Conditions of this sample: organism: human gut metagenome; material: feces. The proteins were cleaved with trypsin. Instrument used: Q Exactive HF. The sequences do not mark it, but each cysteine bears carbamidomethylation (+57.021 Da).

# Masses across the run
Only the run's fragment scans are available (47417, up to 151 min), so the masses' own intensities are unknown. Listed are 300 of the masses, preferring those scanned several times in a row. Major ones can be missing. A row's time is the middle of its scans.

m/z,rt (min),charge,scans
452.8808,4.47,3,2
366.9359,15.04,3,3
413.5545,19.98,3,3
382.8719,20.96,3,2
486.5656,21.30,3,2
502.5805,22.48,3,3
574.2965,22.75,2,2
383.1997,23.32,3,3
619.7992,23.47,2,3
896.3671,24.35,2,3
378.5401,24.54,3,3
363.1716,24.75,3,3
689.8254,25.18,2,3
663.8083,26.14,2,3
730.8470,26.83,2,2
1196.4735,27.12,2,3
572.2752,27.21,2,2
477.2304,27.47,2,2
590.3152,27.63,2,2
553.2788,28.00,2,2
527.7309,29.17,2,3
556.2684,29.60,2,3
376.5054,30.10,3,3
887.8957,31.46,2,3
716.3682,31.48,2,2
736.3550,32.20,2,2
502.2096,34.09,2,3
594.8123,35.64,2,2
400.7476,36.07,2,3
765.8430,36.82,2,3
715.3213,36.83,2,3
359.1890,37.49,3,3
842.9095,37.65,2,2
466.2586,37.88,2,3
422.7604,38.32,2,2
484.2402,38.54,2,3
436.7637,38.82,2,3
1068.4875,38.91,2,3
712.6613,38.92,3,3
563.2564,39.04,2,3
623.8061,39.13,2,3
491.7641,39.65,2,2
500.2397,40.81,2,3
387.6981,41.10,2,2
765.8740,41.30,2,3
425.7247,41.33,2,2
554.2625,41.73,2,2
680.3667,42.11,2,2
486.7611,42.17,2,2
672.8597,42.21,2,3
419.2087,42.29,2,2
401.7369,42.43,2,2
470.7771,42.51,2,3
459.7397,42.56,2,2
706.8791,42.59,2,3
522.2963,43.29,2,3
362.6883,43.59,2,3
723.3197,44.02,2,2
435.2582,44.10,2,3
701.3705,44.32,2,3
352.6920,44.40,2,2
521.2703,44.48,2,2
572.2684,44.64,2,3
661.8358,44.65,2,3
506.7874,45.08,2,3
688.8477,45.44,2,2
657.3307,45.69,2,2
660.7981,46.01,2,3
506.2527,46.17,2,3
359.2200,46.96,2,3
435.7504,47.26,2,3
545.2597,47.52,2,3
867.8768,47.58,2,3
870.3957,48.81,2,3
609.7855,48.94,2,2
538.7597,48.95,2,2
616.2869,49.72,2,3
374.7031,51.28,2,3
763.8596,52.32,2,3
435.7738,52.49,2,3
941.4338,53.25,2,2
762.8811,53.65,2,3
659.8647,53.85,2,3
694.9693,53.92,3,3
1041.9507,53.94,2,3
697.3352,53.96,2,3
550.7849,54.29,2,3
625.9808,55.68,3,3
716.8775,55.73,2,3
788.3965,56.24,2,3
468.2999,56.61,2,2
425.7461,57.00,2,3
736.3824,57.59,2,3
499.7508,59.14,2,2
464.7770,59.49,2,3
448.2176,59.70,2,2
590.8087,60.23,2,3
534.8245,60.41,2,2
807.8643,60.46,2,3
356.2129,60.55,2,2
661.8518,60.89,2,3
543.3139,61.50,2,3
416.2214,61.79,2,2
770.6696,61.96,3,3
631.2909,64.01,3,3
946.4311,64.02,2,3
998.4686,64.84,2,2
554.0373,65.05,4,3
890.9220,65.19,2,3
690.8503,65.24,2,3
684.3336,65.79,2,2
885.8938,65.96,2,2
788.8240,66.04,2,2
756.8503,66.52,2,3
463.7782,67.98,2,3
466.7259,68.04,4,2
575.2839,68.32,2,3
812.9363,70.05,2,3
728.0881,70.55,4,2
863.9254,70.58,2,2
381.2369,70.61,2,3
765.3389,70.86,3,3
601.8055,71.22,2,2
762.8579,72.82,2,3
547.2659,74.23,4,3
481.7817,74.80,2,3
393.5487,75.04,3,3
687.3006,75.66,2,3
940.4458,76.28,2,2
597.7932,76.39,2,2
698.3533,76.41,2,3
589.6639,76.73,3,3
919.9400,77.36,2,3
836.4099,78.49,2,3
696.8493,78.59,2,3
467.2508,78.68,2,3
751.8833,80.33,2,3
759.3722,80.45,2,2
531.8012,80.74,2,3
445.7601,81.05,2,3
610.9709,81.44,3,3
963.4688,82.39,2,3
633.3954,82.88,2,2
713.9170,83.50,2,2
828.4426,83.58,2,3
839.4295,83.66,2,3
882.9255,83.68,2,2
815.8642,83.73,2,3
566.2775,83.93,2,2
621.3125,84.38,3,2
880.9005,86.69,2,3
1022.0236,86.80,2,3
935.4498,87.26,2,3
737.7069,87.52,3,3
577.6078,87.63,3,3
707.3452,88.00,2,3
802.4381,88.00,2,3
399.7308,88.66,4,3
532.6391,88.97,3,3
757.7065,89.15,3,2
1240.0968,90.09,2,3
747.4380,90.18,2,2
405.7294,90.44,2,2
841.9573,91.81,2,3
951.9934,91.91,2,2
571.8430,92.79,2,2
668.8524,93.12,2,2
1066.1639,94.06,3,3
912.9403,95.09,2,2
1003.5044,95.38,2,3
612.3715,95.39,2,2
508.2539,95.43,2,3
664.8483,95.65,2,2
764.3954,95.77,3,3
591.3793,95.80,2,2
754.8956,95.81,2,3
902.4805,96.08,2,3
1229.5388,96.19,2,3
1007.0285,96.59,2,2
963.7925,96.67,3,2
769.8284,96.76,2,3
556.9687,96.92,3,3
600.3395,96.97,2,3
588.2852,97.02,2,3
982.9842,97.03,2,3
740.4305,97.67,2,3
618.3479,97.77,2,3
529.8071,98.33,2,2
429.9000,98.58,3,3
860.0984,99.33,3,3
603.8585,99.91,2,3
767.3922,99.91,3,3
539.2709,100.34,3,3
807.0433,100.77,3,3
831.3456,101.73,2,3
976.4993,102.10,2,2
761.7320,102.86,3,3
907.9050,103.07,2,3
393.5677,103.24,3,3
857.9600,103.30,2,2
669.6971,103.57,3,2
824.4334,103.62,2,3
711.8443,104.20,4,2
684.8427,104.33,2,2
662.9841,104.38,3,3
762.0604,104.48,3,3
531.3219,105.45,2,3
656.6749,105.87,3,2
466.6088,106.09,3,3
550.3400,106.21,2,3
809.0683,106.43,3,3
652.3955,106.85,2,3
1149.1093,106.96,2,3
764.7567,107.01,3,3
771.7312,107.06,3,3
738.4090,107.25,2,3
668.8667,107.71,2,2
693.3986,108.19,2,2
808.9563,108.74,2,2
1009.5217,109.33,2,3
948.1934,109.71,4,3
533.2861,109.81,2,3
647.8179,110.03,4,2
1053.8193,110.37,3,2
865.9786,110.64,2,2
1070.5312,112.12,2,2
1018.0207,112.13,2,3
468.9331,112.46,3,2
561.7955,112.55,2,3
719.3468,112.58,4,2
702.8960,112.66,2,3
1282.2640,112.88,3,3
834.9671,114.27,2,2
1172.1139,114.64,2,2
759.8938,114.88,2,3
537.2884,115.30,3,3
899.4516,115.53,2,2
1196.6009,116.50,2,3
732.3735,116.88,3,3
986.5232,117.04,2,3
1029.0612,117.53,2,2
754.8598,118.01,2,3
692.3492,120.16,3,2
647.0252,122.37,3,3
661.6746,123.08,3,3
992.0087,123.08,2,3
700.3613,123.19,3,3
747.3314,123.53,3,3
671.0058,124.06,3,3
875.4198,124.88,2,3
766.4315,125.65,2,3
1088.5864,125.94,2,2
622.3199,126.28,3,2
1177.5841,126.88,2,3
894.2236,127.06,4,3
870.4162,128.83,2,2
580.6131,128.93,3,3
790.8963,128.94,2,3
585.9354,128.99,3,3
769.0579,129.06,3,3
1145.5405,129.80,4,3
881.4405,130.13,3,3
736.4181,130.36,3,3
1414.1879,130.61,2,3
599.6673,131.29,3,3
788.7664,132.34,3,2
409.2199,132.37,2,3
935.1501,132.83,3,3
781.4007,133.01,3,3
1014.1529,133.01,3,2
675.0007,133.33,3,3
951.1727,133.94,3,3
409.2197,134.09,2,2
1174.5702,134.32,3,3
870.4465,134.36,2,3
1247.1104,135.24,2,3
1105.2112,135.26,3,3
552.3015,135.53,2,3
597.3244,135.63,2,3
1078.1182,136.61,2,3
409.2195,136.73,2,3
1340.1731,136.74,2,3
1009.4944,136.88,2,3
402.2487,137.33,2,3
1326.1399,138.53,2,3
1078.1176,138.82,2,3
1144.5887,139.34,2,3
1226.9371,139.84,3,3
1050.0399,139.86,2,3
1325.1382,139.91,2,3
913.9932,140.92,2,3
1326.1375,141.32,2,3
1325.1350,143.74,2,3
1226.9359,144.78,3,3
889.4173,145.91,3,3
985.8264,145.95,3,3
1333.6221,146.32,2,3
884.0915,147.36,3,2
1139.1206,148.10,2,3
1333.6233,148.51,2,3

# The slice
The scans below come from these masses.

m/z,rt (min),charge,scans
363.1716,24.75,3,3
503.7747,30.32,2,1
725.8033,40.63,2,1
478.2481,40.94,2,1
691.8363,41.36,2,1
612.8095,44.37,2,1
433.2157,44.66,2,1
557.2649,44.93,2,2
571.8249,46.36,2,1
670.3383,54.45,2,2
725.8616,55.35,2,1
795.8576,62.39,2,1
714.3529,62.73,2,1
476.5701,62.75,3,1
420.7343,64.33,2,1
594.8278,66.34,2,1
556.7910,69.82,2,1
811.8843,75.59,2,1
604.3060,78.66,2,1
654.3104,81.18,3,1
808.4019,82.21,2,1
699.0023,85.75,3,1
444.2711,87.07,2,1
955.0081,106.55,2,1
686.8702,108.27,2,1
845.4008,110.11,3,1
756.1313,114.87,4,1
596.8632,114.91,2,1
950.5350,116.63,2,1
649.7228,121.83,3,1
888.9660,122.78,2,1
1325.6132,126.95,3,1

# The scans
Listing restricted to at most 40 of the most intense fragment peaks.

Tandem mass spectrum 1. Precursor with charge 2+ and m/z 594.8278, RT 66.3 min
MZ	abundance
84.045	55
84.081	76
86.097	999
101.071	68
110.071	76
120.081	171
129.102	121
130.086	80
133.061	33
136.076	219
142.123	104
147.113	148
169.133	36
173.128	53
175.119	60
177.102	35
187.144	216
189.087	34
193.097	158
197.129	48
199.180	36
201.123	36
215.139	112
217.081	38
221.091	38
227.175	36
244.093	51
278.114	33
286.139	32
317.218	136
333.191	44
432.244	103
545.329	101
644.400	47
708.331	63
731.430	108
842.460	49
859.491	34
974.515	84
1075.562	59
Call: ITDQSVIDGLK [0.99]
Matched peaks: 84.045 immonium Q-NH3; 84.081 immonium K-NH3; 86.097 immonium L/I; 101.071 immonium Q; 129.102 y1-H2O; 130.086 y1-NH3; 147.113 y1; 187.144 a2; 189.087 internal TD-CO; 197.129 b2-H2O; 215.139 b2; 217.081 internal TD; 244.093 internal DQ; 286.139 internal IDG; 317.218 y3; 432.244 y4; 545.329 y5; 644.400 y6; 731.430 y7; 842.460 y8-NH3; 859.491 y8; 974.515 y9; 1075.562 y10

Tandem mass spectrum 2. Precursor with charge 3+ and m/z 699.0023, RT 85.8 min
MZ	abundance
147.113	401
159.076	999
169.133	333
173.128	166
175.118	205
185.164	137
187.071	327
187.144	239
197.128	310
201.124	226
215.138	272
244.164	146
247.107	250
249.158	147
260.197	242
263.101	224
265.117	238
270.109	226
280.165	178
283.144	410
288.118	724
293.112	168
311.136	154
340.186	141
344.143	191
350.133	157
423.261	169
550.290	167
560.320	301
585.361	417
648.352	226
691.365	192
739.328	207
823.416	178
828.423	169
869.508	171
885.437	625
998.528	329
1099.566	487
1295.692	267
Call: TGEYFDSPVTIGHMHYLK [0.99]
Matched peaks: 147.113 y1; 159.076 b2; 169.133 internal PV-CO; 173.128 internal VT-CO; 187.071 internal GE; 187.144 internal TI-CO; 197.128 internal PV; 201.124 internal VT; 215.138 internal TI; 260.197 y2; 263.101 internal FD; 265.117 internal EY-CO; 270.109 b3-H2O; 283.144 internal YF-CO; 288.118 b3; 293.112 internal EY; 311.136 internal YF; 350.133 internal GEY; 423.261 y3; 550.290 y9++; 560.320 y4; 648.352 y11++; 691.365 y5; 828.423 y6; 885.437 y7; 998.528 y8; 1099.566 y9; 1295.692 y11

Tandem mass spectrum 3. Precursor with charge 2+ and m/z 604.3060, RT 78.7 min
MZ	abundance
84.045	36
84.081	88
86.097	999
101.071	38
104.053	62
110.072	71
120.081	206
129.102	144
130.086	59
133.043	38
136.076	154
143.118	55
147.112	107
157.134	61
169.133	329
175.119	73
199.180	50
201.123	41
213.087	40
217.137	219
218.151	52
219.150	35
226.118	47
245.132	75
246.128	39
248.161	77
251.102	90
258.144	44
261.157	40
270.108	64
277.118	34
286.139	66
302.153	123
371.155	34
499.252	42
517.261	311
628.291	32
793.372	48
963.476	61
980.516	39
Call: LMGLFEPGDTK [0.99]
Matched peaks: 84.045 immonium E-H2O; 84.081 immonium K-NH3; 86.097 immonium L/I; 104.053 immonium M; 120.081 immonium F; 129.102 y1-H2O; 130.086 y1-NH3; 147.112 y1; 217.137 a2; 245.132 b2; 248.161 y2; 261.157 internal LF; 270.108 internal PGD; 277.118 internal FE; 302.153 b3; 371.155 internal PGDT; 499.252 y5-H2O; 517.261 y5; 628.291 y6-H2O; 793.372 y7; 963.476 y9

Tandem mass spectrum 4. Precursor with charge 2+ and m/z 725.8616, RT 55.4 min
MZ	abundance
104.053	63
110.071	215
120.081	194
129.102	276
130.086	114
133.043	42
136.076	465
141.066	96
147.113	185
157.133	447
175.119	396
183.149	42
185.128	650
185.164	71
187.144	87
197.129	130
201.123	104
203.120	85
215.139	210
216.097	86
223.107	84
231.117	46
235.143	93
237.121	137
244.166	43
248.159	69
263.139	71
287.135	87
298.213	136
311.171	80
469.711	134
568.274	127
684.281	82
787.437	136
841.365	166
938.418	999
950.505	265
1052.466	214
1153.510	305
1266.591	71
Call: ALLTNPDGTYTER [0.99]
Matched peaks: 136.076 immonium Y; 157.133 a2; 175.119 y1; 185.128 b2; 187.144 internal LT-CO; 197.129 internal LT-H2O; 215.139 internal LT; 216.097 internal TN; 287.135 y2-NH3; 298.213 b3; 469.711 y8++; 568.274 y4; 841.365 y7; 938.418 y8; 1052.466 y9; 1153.510 y10; 1266.591 y11

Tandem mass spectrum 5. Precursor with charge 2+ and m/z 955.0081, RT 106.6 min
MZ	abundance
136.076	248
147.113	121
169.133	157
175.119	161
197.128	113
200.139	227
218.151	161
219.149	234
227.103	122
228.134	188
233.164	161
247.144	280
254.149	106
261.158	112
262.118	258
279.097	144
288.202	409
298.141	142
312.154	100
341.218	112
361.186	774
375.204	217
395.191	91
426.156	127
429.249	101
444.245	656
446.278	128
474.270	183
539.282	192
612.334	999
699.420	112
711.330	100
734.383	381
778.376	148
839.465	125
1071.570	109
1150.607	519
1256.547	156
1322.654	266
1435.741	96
Call: VFNLLGDPVDNLPAPEAK [0.99]
Matched peaks: 147.113 y1; 169.133 internal PV-CO; 197.128 internal PV; 200.139 y2-H2O; 218.151 y2; 219.149 a2; 227.103 internal PE; 228.134 internal NL; 247.144 b2; 262.118 internal FN; 298.141 internal APE; 312.154 internal DPV; 341.218 internal NLL; 361.186 b3; 375.204 internal FNL; 395.191 internal PAPE; 444.245 y4; 446.278 a4; 474.270 b4; 539.282 internal PVDNL; 612.334 y6; 839.465 y8; 1150.607 y11; 1322.654 y13; 1435.741 y14

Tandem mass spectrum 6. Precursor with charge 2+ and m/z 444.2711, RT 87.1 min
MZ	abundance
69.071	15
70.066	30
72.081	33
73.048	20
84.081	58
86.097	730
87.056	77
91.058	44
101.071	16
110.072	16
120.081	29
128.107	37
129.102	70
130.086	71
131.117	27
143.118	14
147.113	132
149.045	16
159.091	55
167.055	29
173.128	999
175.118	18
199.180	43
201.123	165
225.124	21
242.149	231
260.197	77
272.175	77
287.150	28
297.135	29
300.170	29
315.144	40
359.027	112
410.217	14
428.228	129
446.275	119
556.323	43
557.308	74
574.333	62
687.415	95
Call: SLIQWIK [0.90]
Matched peaks: 84.081 immonium K-NH3; 86.097 immonium L/I; 101.071 immonium Q; 129.102 y1-H2O; 130.086 y1-NH3; 147.113 y1; 159.091 immonium W; 173.128 a2; 201.123 b2; 242.149 internal IQ; 260.197 y2; 272.175 internal WI-CO; 287.150 internal QW-CO; 300.170 internal WI; 315.144 internal QW; 428.228 internal IQW; 446.275 y3; 556.323 y4-H2O; 557.308 y4-NH3; 574.333 y4; 687.415 y5

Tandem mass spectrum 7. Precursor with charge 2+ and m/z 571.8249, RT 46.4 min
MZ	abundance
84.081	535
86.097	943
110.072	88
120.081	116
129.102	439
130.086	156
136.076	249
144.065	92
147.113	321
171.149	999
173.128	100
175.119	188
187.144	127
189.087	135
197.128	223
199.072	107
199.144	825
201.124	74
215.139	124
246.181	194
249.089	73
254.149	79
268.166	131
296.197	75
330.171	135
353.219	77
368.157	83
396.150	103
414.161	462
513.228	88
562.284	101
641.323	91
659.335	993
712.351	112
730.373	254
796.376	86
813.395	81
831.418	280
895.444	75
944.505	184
Call: VVITAPGGSDVK [0.99]
Matched peaks: 84.081 immonium K-NH3; 86.097 immonium L/I; 129.102 y1-H2O; 130.086 y1-NH3; 147.113 y1; 171.149 a2; 187.144 internal IT-CO; 197.128 internal IT-H2O; 199.144 b2; 215.139 internal IT; 246.181 y2; 330.171 y7++; 414.161 internal PGGSD; 513.228 internal PGGSDV; 562.284 y6; 641.323 y7-H2O; 659.335 y7; 730.373 y8; 831.418 y9; 944.505 y10

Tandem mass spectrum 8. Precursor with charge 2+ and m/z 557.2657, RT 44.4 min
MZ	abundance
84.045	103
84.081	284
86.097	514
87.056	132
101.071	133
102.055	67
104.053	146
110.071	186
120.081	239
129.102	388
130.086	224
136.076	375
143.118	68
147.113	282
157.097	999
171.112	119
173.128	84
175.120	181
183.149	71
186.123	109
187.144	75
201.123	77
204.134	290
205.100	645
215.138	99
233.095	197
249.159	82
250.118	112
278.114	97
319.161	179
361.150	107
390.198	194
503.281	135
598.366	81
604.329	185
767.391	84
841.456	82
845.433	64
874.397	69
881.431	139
Call: TMNYTLADGK [0.99]
Matched peaks: 84.081 immonium K-NH3; 86.097 immonium L/I; 87.056 immonium N; 104.053 immonium M; 129.102 y1-H2O; 130.086 y1-NH3; 136.076 immonium Y; 147.113 y1; 186.123 y2-H2O; 187.144 internal TL-CO; 204.134 y2; 205.100 a2; 215.138 internal TL; 233.095 b2; 250.118 internal NY-CO; 278.114 internal NY; 319.161 y3; 390.198 y4; 503.281 y5; 604.329 y6; 767.391 y7; 881.431 y8

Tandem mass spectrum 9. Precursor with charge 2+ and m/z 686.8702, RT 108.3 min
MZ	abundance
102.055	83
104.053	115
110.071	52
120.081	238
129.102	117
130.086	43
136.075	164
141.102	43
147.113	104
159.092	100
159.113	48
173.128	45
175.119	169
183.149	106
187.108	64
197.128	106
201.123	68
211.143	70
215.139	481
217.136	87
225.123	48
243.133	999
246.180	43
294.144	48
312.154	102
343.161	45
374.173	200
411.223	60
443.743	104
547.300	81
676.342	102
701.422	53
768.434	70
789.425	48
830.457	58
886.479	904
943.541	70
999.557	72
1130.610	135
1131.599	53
Call: LEMLPIECIVR [0.99]
Matched peaks: 102.055 immonium E; 104.053 immonium M; 175.119 y1; 183.149 internal LP-CO; 211.143 internal LP; 215.139 a2; 225.123 b2-H2O; 243.133 b2; 374.173 b3; 443.743 y7++; 547.300 y4; 676.342 y5; 789.425 y6; 886.479 y7; 999.557 y8; 1130.610 y9

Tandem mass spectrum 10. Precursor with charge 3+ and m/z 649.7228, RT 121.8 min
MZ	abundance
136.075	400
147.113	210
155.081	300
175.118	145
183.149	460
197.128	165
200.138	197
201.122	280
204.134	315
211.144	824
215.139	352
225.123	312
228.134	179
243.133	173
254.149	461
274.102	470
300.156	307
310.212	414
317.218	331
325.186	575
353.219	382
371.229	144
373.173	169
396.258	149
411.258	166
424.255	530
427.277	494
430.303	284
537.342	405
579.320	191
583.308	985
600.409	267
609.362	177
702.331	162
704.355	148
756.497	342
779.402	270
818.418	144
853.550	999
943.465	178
Call: ELGVPLVTGDIPGVAVILGK [0.99]
Matched peaks: 147.113 y1; 204.134 y2; 215.139 a2; 225.123 b2-H2O; 228.134 internal GVA; 243.133 b2; 254.149 internal GVP; 274.102 internal TGD; 300.156 b3; 310.212 internal VPL; 317.218 y3; 325.186 internal PGVA; 371.229 internal LVTG; 373.173 internal VTGD; 411.258 internal PLVT; 424.255 internal PGVAV; 427.277 y9++; 430.303 y4; 537.342 internal PGVAVI; 583.308 internal PLVTGD; 600.409 y6; 609.362 b6; 756.497 y8; 853.550 y9

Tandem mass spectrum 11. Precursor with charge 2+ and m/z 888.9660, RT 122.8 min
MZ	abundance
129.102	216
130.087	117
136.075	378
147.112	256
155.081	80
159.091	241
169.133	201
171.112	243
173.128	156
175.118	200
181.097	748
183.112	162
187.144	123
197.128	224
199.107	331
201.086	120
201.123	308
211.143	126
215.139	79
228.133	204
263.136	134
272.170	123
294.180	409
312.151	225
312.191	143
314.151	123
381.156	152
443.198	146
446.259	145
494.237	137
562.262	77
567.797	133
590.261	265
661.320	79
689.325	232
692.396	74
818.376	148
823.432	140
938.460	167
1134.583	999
Call: unknown

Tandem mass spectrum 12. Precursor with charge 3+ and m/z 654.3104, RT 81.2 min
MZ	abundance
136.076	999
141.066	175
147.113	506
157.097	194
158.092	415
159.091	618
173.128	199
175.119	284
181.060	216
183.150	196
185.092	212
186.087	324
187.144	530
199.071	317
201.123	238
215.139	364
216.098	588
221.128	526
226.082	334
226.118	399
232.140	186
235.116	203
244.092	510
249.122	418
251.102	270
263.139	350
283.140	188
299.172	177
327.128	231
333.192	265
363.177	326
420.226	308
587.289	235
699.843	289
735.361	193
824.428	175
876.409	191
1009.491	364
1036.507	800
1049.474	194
Call: NETFAPQHPDQYLSWK [0.99]
Matched peaks: 136.076 immonium Y; 147.113 y1; 159.091 immonium W; 173.128 internal LS-CO; 201.123 internal LS; 216.098 a2; 221.128 internal TF-CO; 226.082 b2-H2O; 226.118 internal PQ; 244.092 b2; 249.122 internal TF; 327.128 b3-H2O; 333.192 y2; 363.177 internal PQH; 420.226 y3; 587.289 y9++; 699.843 y11++; 735.361 y12++; 824.428 y6; 1036.507 y8

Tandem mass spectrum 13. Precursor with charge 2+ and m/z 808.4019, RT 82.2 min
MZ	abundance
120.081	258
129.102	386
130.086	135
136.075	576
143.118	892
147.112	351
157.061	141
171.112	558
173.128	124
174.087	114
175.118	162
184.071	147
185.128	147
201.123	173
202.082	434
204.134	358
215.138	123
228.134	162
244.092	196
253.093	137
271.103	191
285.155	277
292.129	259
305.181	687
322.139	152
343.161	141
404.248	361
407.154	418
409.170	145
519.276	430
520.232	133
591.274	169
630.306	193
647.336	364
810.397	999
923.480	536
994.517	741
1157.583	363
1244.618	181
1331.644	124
Call: GLNSSYAIYQDVTGK [0.99]
Matched peaks: 129.102 y1-H2O; 130.086 y1-NH3; 136.075 immonium Y; 143.118 a2; 147.112 y1; 171.112 b2; 173.128 internal VT-CO; 174.087 internal NS-CO; 184.071 internal NS-H2O; 185.128 internal AI; 201.123 internal VT; 202.082 internal NS; 204.134 y2; 228.134 internal LN; 244.092 internal QD; 285.155 b3; 292.129 internal YQ; 305.181 y3; 322.139 internal SYA; 343.161 internal QDV; 404.248 y4; 407.154 internal YQD; 409.170 internal SSYA; 519.276 y5; 630.306 y6-NH3; 647.336 y6; 810.397 y7; 923.480 y8; 994.517 y9; 1157.583 y10; 1244.618 y11; 1331.644 y12

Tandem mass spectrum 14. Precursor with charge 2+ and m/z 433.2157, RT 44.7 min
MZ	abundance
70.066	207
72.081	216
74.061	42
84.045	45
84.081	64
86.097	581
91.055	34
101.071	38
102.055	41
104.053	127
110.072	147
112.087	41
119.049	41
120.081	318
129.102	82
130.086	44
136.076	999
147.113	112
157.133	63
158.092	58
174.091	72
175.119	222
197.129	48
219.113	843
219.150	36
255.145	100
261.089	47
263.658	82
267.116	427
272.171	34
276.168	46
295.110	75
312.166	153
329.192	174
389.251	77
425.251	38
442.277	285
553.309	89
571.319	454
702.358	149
Call: YMELGPR [0.99]
Matched peaks: 70.066 immonium P; 84.045 immonium E-H2O; 86.097 immonium L/I; 102.055 immonium E; 104.053 immonium M; 112.087 immonium R-NH3; 136.076 immonium Y; 158.092 y1-NH3; 175.119 y1; 255.145 y2-NH3; 261.089 internal ME; 267.116 a2; 272.171 y2; 295.110 b2; 312.166 y3-NH3; 329.192 y3; 425.251 y4-NH3; 442.277 y4; 553.309 y5-H2O; 571.319 y5; 702.358 y6

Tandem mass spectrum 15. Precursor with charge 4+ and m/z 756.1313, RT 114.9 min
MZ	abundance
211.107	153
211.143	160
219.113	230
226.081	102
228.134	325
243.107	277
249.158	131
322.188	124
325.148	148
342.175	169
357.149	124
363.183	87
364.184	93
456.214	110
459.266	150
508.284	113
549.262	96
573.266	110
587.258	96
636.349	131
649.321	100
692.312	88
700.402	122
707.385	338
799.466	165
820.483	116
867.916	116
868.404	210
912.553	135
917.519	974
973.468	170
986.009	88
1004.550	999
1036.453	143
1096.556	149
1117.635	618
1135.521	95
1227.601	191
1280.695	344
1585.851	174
Call: INNQVFDGYHFTPAHYLSPIAQSVFR [0.99]
Matched peaks: 211.107 b2-NH3; 211.143 internal PI; 228.134 b2; 243.107 internal NQ; 322.188 y2; 325.148 b3-NH3; 342.175 b3; 357.149 internal NNQ; 364.184 internal YLS; 459.266 y8++; 508.284 y4; 636.349 y5; 707.385 y6; 820.483 y7; 917.519 y8; 986.009 y17++; 1004.550 y9; 1117.635 y10; 1280.695 y11; 1585.851 y14

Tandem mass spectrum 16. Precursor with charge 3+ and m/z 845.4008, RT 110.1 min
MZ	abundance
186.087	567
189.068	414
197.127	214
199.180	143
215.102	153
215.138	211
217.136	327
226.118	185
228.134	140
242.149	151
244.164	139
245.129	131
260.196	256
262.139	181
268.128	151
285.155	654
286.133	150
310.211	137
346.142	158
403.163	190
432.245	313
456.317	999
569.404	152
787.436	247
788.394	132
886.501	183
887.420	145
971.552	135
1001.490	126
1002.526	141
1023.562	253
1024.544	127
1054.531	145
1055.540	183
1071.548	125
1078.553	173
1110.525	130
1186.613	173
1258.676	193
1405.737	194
Call: GMVDMLNAQDCLYHVNLQGLDK [0.90]
Matched peaks: 189.068 b2; 262.139 y2; 346.142 internal MVD; 403.163 b4; 432.245 y4; 787.436 y7; 886.501 y8; 887.420 y15++; 1023.562 y9; 1186.613 y10

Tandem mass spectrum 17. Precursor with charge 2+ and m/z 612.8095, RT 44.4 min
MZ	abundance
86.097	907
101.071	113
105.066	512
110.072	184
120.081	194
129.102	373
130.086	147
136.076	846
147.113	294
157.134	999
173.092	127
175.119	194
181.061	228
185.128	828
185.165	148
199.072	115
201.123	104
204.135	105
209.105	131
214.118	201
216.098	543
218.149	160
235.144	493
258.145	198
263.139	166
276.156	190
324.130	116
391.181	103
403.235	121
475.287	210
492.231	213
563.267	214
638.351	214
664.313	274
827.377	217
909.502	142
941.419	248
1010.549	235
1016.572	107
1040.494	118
Call: ALVNYTATDEK [0.99]
Matched peaks: 86.097 immonium L/I; 129.102 y1-H2O; 130.086 y1-NH3; 136.076 immonium Y; 147.113 y1; 157.134 a2; 173.092 internal TA; 185.128 b2; 214.118 internal VN; 258.145 y2-H2O; 276.156 y2; 391.181 y3; 492.231 y4; 563.267 y5; 664.313 y6; 827.377 y7; 941.419 y8; 1040.494 y9
Probable second peptide in the scan: SQTGTLYGTVAK (2+, m/z 613.32): 216.098 b2; 218.149 y2; 475.287 y5; 638.351 y6; 909.502 y9; 1010.549 y10

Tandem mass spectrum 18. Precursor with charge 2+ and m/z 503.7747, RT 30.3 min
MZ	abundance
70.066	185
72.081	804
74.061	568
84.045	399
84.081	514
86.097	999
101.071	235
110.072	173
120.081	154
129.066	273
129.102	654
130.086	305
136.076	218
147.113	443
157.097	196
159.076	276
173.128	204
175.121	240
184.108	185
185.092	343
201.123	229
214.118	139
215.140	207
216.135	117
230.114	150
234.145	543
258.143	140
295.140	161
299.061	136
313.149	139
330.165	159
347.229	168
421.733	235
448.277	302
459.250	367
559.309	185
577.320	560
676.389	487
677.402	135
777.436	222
Call: AGTTVETLSK [0.99]
Matched peaks: 72.081 immonium V; 74.061 immonium T; 84.045 immonium E-H2O; 84.081 immonium K-NH3; 86.097 immonium L/I; 101.071 a2; 129.066 b2; 129.102 y1-H2O; 130.086 y1-NH3; 147.113 y1; 159.076 internal GT; 173.128 internal TV-CO; 201.123 internal TV; 215.140 internal TL; 216.135 y2-H2O; 230.114 b3; 234.145 y2; 313.149 b4-H2O; 330.165 internal TVE; 347.229 y3; 448.277 y4; 459.250 y9-H2O++; 559.309 y5-H2O; 577.320 y5; 676.389 y6; 777.436 y7

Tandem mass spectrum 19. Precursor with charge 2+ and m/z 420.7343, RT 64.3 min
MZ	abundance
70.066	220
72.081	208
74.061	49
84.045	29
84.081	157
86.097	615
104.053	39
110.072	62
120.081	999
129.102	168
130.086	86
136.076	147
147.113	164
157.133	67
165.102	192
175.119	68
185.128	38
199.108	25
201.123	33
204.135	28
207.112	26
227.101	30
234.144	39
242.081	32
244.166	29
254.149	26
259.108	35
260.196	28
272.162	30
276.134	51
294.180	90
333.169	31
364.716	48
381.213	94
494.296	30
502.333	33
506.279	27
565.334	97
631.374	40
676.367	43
Call: FQAFLSK [0.65]
Matched peaks: 84.045 immonium Q-NH3; 84.081 immonium K-NH3; 86.097 immonium L/I; 120.081 immonium F; 129.102 y1-H2O; 130.086 y1-NH3; 147.113 y1; 201.123 internal LS; 234.144 y2; 259.108 b2-NH3; 276.134 b2; 494.296 y4; 565.334 y5; 676.367 y6-NH3

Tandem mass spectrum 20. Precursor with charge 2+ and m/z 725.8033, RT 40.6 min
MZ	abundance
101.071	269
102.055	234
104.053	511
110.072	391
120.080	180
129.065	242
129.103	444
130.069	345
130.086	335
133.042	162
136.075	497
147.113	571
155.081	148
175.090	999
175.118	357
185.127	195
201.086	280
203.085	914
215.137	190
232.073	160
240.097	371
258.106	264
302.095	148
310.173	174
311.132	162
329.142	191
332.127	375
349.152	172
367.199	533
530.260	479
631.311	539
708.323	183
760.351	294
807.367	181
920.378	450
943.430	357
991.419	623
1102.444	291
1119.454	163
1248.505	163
Call: MAEQACETYGYK [0.99]
Matched peaks: 101.071 immonium Q; 102.055 immonium E; 104.053 immonium M; 129.103 y1-H2O; 130.086 y1-NH3; 133.042 immonium C(cam); 136.075 immonium Y; 147.113 y1; 175.090 a2; 201.086 internal AE; 203.085 b2; 232.073 internal AC; 240.097 internal EQ-H2O; 258.106 internal EQ; 310.173 y2; 332.127 b3; 367.199 y3; 530.260 y4; 631.311 y5; 760.351 y6; 920.378 y7; 991.419 y8; 1102.444 y9-NH3

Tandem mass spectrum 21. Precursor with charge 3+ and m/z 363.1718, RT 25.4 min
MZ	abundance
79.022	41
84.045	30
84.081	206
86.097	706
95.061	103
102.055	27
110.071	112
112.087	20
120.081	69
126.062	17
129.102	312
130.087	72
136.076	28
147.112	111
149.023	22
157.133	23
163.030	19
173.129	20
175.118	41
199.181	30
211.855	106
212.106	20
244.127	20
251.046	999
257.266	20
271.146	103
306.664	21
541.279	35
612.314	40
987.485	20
Call: unidentified

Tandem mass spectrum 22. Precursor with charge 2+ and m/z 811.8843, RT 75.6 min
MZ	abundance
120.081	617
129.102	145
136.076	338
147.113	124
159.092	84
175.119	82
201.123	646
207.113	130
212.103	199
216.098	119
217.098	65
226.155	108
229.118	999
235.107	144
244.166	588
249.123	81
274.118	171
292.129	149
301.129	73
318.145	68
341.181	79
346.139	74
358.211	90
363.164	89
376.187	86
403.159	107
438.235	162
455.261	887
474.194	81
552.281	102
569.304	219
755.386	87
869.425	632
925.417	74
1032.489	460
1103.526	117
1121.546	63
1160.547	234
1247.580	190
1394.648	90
Call: VEFSGAYGGWNPNPK [0.99]
Matched peaks: 120.081 immonium F; 129.102 y1-H2O; 136.076 immonium Y; 147.113 y1; 159.092 immonium W; 201.123 a2; 207.113 internal FS-CO; 212.103 internal NP; 216.098 internal SGA; 217.098 internal FS-H2O; 226.155 y2-H2O; 229.118 b2; 235.107 internal FS; 244.166 y2; 274.118 internal FSG-H2O; 292.129 internal FSG; 301.129 internal WN; 341.181 y3-NH3; 358.211 y3; 363.164 internal FSGA; 376.187 b3; 438.235 y4-NH3; 455.261 y4; 552.281 y5-NH3; 569.304 y5; 755.386 y6; 869.425 y8; 1032.489 y9; 1103.526 y10; 1160.547 y11; 1247.580 y12; 1394.648 y13

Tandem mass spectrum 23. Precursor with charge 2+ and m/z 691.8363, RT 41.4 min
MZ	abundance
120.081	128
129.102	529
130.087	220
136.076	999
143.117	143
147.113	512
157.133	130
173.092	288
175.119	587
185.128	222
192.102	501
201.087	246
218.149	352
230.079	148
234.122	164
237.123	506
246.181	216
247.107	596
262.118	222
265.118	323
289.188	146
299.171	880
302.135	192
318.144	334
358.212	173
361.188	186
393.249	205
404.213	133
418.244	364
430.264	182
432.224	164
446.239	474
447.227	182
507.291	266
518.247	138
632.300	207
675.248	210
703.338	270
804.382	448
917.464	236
Call: YTAELTANANDAK picked at isotope +1 [0.99]
Matched peaks: 129.102 y1-H2O; 130.087 y1-NH3; 136.076 immonium Y; 147.113 y1; 173.092 internal TA; 201.087 internal AE; 218.149 y2; 230.079 internal ND; 237.123 a2; 247.107 b2-H2O; 265.118 b2; 302.135 internal TAE; 318.144 b3-H2O; 632.300 y6; 703.338 y7; 804.382 y8; 917.464 y9

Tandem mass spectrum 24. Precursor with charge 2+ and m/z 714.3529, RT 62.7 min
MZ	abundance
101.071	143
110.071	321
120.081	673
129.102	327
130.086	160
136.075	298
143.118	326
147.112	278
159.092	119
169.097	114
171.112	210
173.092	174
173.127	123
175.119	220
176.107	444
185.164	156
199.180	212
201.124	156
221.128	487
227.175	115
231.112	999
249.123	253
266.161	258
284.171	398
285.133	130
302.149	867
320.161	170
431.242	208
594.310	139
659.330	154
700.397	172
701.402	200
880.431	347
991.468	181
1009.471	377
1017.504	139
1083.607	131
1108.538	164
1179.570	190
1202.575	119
Call: FTAVEGTQYFHK [0.99]
Matched peaks: 101.071 immonium Q; 110.071 immonium H; 120.081 immonium F; 129.102 y1-H2O; 130.086 y1-NH3; 136.075 immonium Y; 143.118 internal AV-CO; 147.112 y1; 171.112 internal AV; 173.092 internal TA; 221.128 a2; 231.112 b2-H2O; 249.123 b2; 266.161 y2-H2O; 284.171 y2; 285.133 internal FH; 302.149 b3-H2O; 320.161 b3; 431.242 y3; 594.310 y4; 880.431 y7; 991.468 y8-H2O; 1009.471 y8; 1108.538 y9; 1179.570 y10

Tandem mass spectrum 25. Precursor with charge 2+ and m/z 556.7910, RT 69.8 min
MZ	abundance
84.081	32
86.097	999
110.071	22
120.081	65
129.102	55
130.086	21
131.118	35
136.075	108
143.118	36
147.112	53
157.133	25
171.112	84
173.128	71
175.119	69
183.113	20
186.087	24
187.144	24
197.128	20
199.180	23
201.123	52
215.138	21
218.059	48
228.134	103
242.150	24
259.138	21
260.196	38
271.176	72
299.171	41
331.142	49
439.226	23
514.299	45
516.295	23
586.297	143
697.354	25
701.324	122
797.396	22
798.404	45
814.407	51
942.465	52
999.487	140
Call: IGGAIDFYTR [0.99]
Matched peaks: 86.097 immonium L/I; 120.081 immonium F; 136.075 immonium Y; 143.118 a2; 171.112 b2; 175.119 y1; 186.087 internal GGA; 228.134 b3; 242.150 internal GAI; 259.138 y2-NH3; 271.176 a4; 299.171 b4; 439.226 y3; 586.297 y4; 701.324 y5; 814.407 y6; 942.465 y8; 999.487 y9

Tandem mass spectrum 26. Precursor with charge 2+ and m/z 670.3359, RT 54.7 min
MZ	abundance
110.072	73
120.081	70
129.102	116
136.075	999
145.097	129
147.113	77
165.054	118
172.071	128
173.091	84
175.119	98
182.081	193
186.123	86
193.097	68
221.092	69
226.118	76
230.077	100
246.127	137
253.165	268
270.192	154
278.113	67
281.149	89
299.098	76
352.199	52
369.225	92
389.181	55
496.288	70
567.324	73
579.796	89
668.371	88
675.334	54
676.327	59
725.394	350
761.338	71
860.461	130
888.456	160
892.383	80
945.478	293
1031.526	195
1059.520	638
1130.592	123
Call: IRPEATGYGNVY [0.99]
Matched peaks: 136.075 immonium Y; 145.097 internal AT-CO; 172.071 internal GN; 173.091 internal AT; 182.081 y1; 193.097 internal GY-CO; 221.092 internal GY; 253.165 b2-NH3; 270.192 b2; 278.113 internal GYG; 281.149 y2; 496.288 b4; 567.324 b5; 579.796 b11++; 668.371 b6; 725.394 b7; 860.461 a8; 888.456 b8; 945.478 b9; 1031.526 a10; 1059.520 b10

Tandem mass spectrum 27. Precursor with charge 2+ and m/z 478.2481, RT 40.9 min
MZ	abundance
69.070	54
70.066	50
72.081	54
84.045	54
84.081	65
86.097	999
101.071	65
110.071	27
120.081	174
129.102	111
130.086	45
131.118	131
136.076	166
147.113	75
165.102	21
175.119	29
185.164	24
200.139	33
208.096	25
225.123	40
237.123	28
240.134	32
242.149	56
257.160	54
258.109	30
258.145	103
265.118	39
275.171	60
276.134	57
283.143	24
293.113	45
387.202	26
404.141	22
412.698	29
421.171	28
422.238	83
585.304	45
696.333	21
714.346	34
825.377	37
Call: IQEYFQK [0.98]
Matched peaks: 84.045 immonium E-H2O; 84.081 immonium K-NH3; 86.097 immonium L/I; 101.071 immonium Q; 120.081 immonium F; 129.102 y1-H2O; 130.086 y1-NH3; 136.076 immonium Y; 147.113 y1; 225.123 b2-NH3; 242.149 b2; 257.160 y2-H2O; 258.109 internal QE; 258.145 y2-NH3; 265.118 internal EY-CO; 275.171 y2; 276.134 internal FQ; 293.113 internal EY; 412.698 y6-H2O++; 421.171 internal QEY; 422.238 y3; 585.304 y4; 696.333 y5-H2O; 714.346 y5; 825.377 y6-NH3

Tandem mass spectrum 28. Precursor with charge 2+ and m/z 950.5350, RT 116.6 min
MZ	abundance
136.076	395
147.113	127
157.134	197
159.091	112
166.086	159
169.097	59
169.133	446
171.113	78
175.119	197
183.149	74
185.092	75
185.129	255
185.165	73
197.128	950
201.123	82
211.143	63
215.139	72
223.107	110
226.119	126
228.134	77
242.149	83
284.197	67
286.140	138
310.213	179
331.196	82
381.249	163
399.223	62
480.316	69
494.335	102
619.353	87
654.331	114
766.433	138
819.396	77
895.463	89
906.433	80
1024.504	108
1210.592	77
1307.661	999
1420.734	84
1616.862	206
Call: ALVPVLPSPEEFPYAIR picked at isotope +2 [0.90]
Matched peaks: 136.076 immonium Y; 157.134 a2; 175.119 y1; 185.129 b2; 284.197 b3; 310.213 internal LVP; 381.249 b4; 480.316 b5; 619.353 y5; 766.433 y6; 895.463 y7; 1024.504 y8

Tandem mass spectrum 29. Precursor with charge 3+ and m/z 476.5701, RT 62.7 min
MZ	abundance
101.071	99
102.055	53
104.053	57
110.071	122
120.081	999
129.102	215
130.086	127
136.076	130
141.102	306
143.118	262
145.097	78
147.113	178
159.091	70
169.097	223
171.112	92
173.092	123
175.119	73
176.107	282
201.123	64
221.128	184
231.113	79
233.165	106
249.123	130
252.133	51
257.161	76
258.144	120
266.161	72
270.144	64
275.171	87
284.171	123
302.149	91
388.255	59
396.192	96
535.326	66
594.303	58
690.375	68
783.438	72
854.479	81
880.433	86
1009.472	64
The same neutral mass as scan 24, at another charge and at about the same time. Recurring here: scan 24's b2, y1, y2, y4, y7 and y8.
Call: FTAVEGTQYFHK [0.99]
Matched peaks: 101.071 immonium Q; 102.055 immonium E; 110.071 immonium H; 120.081 immonium F; 129.102 y1-H2O; 130.086 y1-NH3; 136.076 immonium Y; 143.118 internal AV-CO; 145.097 internal TA-CO; 147.113 y1; 171.112 internal AV; 173.092 internal TA; 221.128 a2; 231.113 b2-H2O; 249.123 b2; 266.161 y2-H2O; 284.171 y2; 302.149 b3-H2O; 594.303 y4; 880.433 y7; 1009.472 y8

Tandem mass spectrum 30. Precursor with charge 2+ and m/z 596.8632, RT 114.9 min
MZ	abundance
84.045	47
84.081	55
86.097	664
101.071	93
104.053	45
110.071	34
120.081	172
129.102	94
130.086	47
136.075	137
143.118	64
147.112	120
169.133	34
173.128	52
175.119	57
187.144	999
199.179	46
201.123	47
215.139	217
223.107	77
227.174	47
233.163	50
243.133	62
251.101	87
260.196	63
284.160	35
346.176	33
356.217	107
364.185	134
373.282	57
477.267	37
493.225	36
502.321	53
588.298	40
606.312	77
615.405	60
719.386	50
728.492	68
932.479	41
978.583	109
Call: TLSYLIEILK [0.99]
Matched peaks: 84.045 immonium E-H2O; 84.081 immonium K-NH3; 86.097 immonium L/I; 129.102 y1-H2O; 130.086 y1-NH3; 136.075 immonium Y; 147.112 y1; 173.128 internal LS-CO; 187.144 a2; 199.179 internal LI-CO; 201.123 internal LS; 215.139 b2; 223.107 internal SY-CO; 227.174 internal LI; 243.133 internal IE; 251.101 internal SY; 260.196 y2; 284.160 b3-H2O; 346.176 internal LSY-H2O; 356.217 internal LIE; 364.185 internal LSY; 373.282 y3; 477.267 internal LSYL; 502.321 y4; 615.405 y5; 728.492 y6; 978.583 y8

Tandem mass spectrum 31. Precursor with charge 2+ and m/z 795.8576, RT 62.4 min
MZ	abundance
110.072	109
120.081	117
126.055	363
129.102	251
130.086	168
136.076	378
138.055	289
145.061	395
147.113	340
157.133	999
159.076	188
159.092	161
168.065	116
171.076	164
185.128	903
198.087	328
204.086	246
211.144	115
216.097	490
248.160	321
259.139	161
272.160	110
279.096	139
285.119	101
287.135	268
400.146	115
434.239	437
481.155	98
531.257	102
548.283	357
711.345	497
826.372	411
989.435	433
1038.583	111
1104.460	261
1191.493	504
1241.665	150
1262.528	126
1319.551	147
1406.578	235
Call: IASGASDYDYNWTK [0.99]
Matched peaks: 129.102 y1-H2O; 130.086 y1-NH3; 136.076 immonium Y; 145.061 internal SG; 147.113 y1; 157.133 a2; 159.076 internal AS; 159.092 immonium W; 185.128 b2; 198.087 internal ASG-H2O; 216.097 internal ASG; 248.160 y2; 272.160 b3; 279.096 internal DY; 287.135 internal ASGA; 434.239 y3; 481.155 internal SDYD; 531.257 y4-NH3; 548.283 y4; 711.345 y5; 826.372 y6; 989.435 y7; 1104.460 y8; 1191.493 y9; 1262.528 y10; 1319.551 y11; 1406.578 y12

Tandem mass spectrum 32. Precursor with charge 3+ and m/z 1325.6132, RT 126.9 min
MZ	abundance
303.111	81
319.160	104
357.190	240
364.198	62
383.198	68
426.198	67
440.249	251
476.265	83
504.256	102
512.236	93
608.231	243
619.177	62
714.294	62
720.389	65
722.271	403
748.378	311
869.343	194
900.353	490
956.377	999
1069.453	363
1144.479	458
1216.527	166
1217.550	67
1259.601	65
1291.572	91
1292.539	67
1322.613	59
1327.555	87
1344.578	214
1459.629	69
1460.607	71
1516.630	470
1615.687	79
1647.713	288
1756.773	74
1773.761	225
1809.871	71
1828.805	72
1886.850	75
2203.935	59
Call: IGWFPFPAIDDSDADPTIQIGTVGDQFISFNCEGDK picked at isotope +2 [0.90]; alternatively IGWFPFPAIDDSDADPTIQ[+0.9840]IGTVGDQFISFNCEGDK picked at isotope +1 [0.10]
Matched peaks (best match): 319.160 y3; 357.190 b3; 440.249 internal PTIQ; 476.265 a4; 504.256 b4; 512.236 internal PAIDD; 608.231 y5; 722.271 y6; 748.378 b6; 869.343 y7; 956.377 y8; 1069.453 y9; 1216.527 y10; 1259.601 b11; 1327.555 y11-NH3; 1344.578 y11; 1459.629 y12; 1516.630 y13; 1615.687 y14; 1647.713 b15; 1773.761 y16; 1886.850 y17

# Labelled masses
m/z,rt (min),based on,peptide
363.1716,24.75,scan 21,unassigned
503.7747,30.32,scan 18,AGTTVETLSK
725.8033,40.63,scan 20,MAEQACETYGYK
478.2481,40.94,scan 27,IQEYFQK
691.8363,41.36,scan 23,YTAELTANANDAK picked at isotope +1
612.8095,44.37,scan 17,ALVNYTATDEK
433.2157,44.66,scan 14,YMELGPR
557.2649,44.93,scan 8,TMNYTLADGK
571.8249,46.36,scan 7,VVITAPGGSDVK
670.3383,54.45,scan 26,IRPEATGYGNVY
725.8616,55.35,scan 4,ALLTNPDGTYTER
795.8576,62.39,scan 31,IASGASDYDYNWTK
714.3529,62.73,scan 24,FTAVEGTQYFHK
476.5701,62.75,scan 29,FTAVEGTQYFHK
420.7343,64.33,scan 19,FQAFLSK (uncertain)
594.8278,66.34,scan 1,ITDQSVIDGLK
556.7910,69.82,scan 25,IGGAIDFYTR
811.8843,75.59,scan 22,VEFSGAYGGWNPNPK
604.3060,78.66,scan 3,LMGLFEPGDTK
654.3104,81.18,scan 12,NETFAPQHPDQYLSWK
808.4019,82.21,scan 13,GLNSSYAIYQDVTGK
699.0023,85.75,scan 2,TGEYFDSPVTIGHMHYLK
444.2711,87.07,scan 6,SLIQWIK
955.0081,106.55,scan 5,VFNLLGDPVDNLPAPEAK
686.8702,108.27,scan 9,LEMLPIECIVR
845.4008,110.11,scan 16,GMVDMLNAQDCLYHVNLQGLDK
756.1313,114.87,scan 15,INNQVFDGYHFTPAHYLSPIAQSVFR
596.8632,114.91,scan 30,TLSYLIEILK
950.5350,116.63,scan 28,ALVPVLPSPEEFPYAIR picked at isotope +2
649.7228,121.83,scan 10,ELGVPLVTGDIPGVAVILGK
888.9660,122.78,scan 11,unassigned
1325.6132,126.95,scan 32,IGWFPFPAIDDSDADPTIQIGTVGDQFISFNCEGDK picked at isotope +2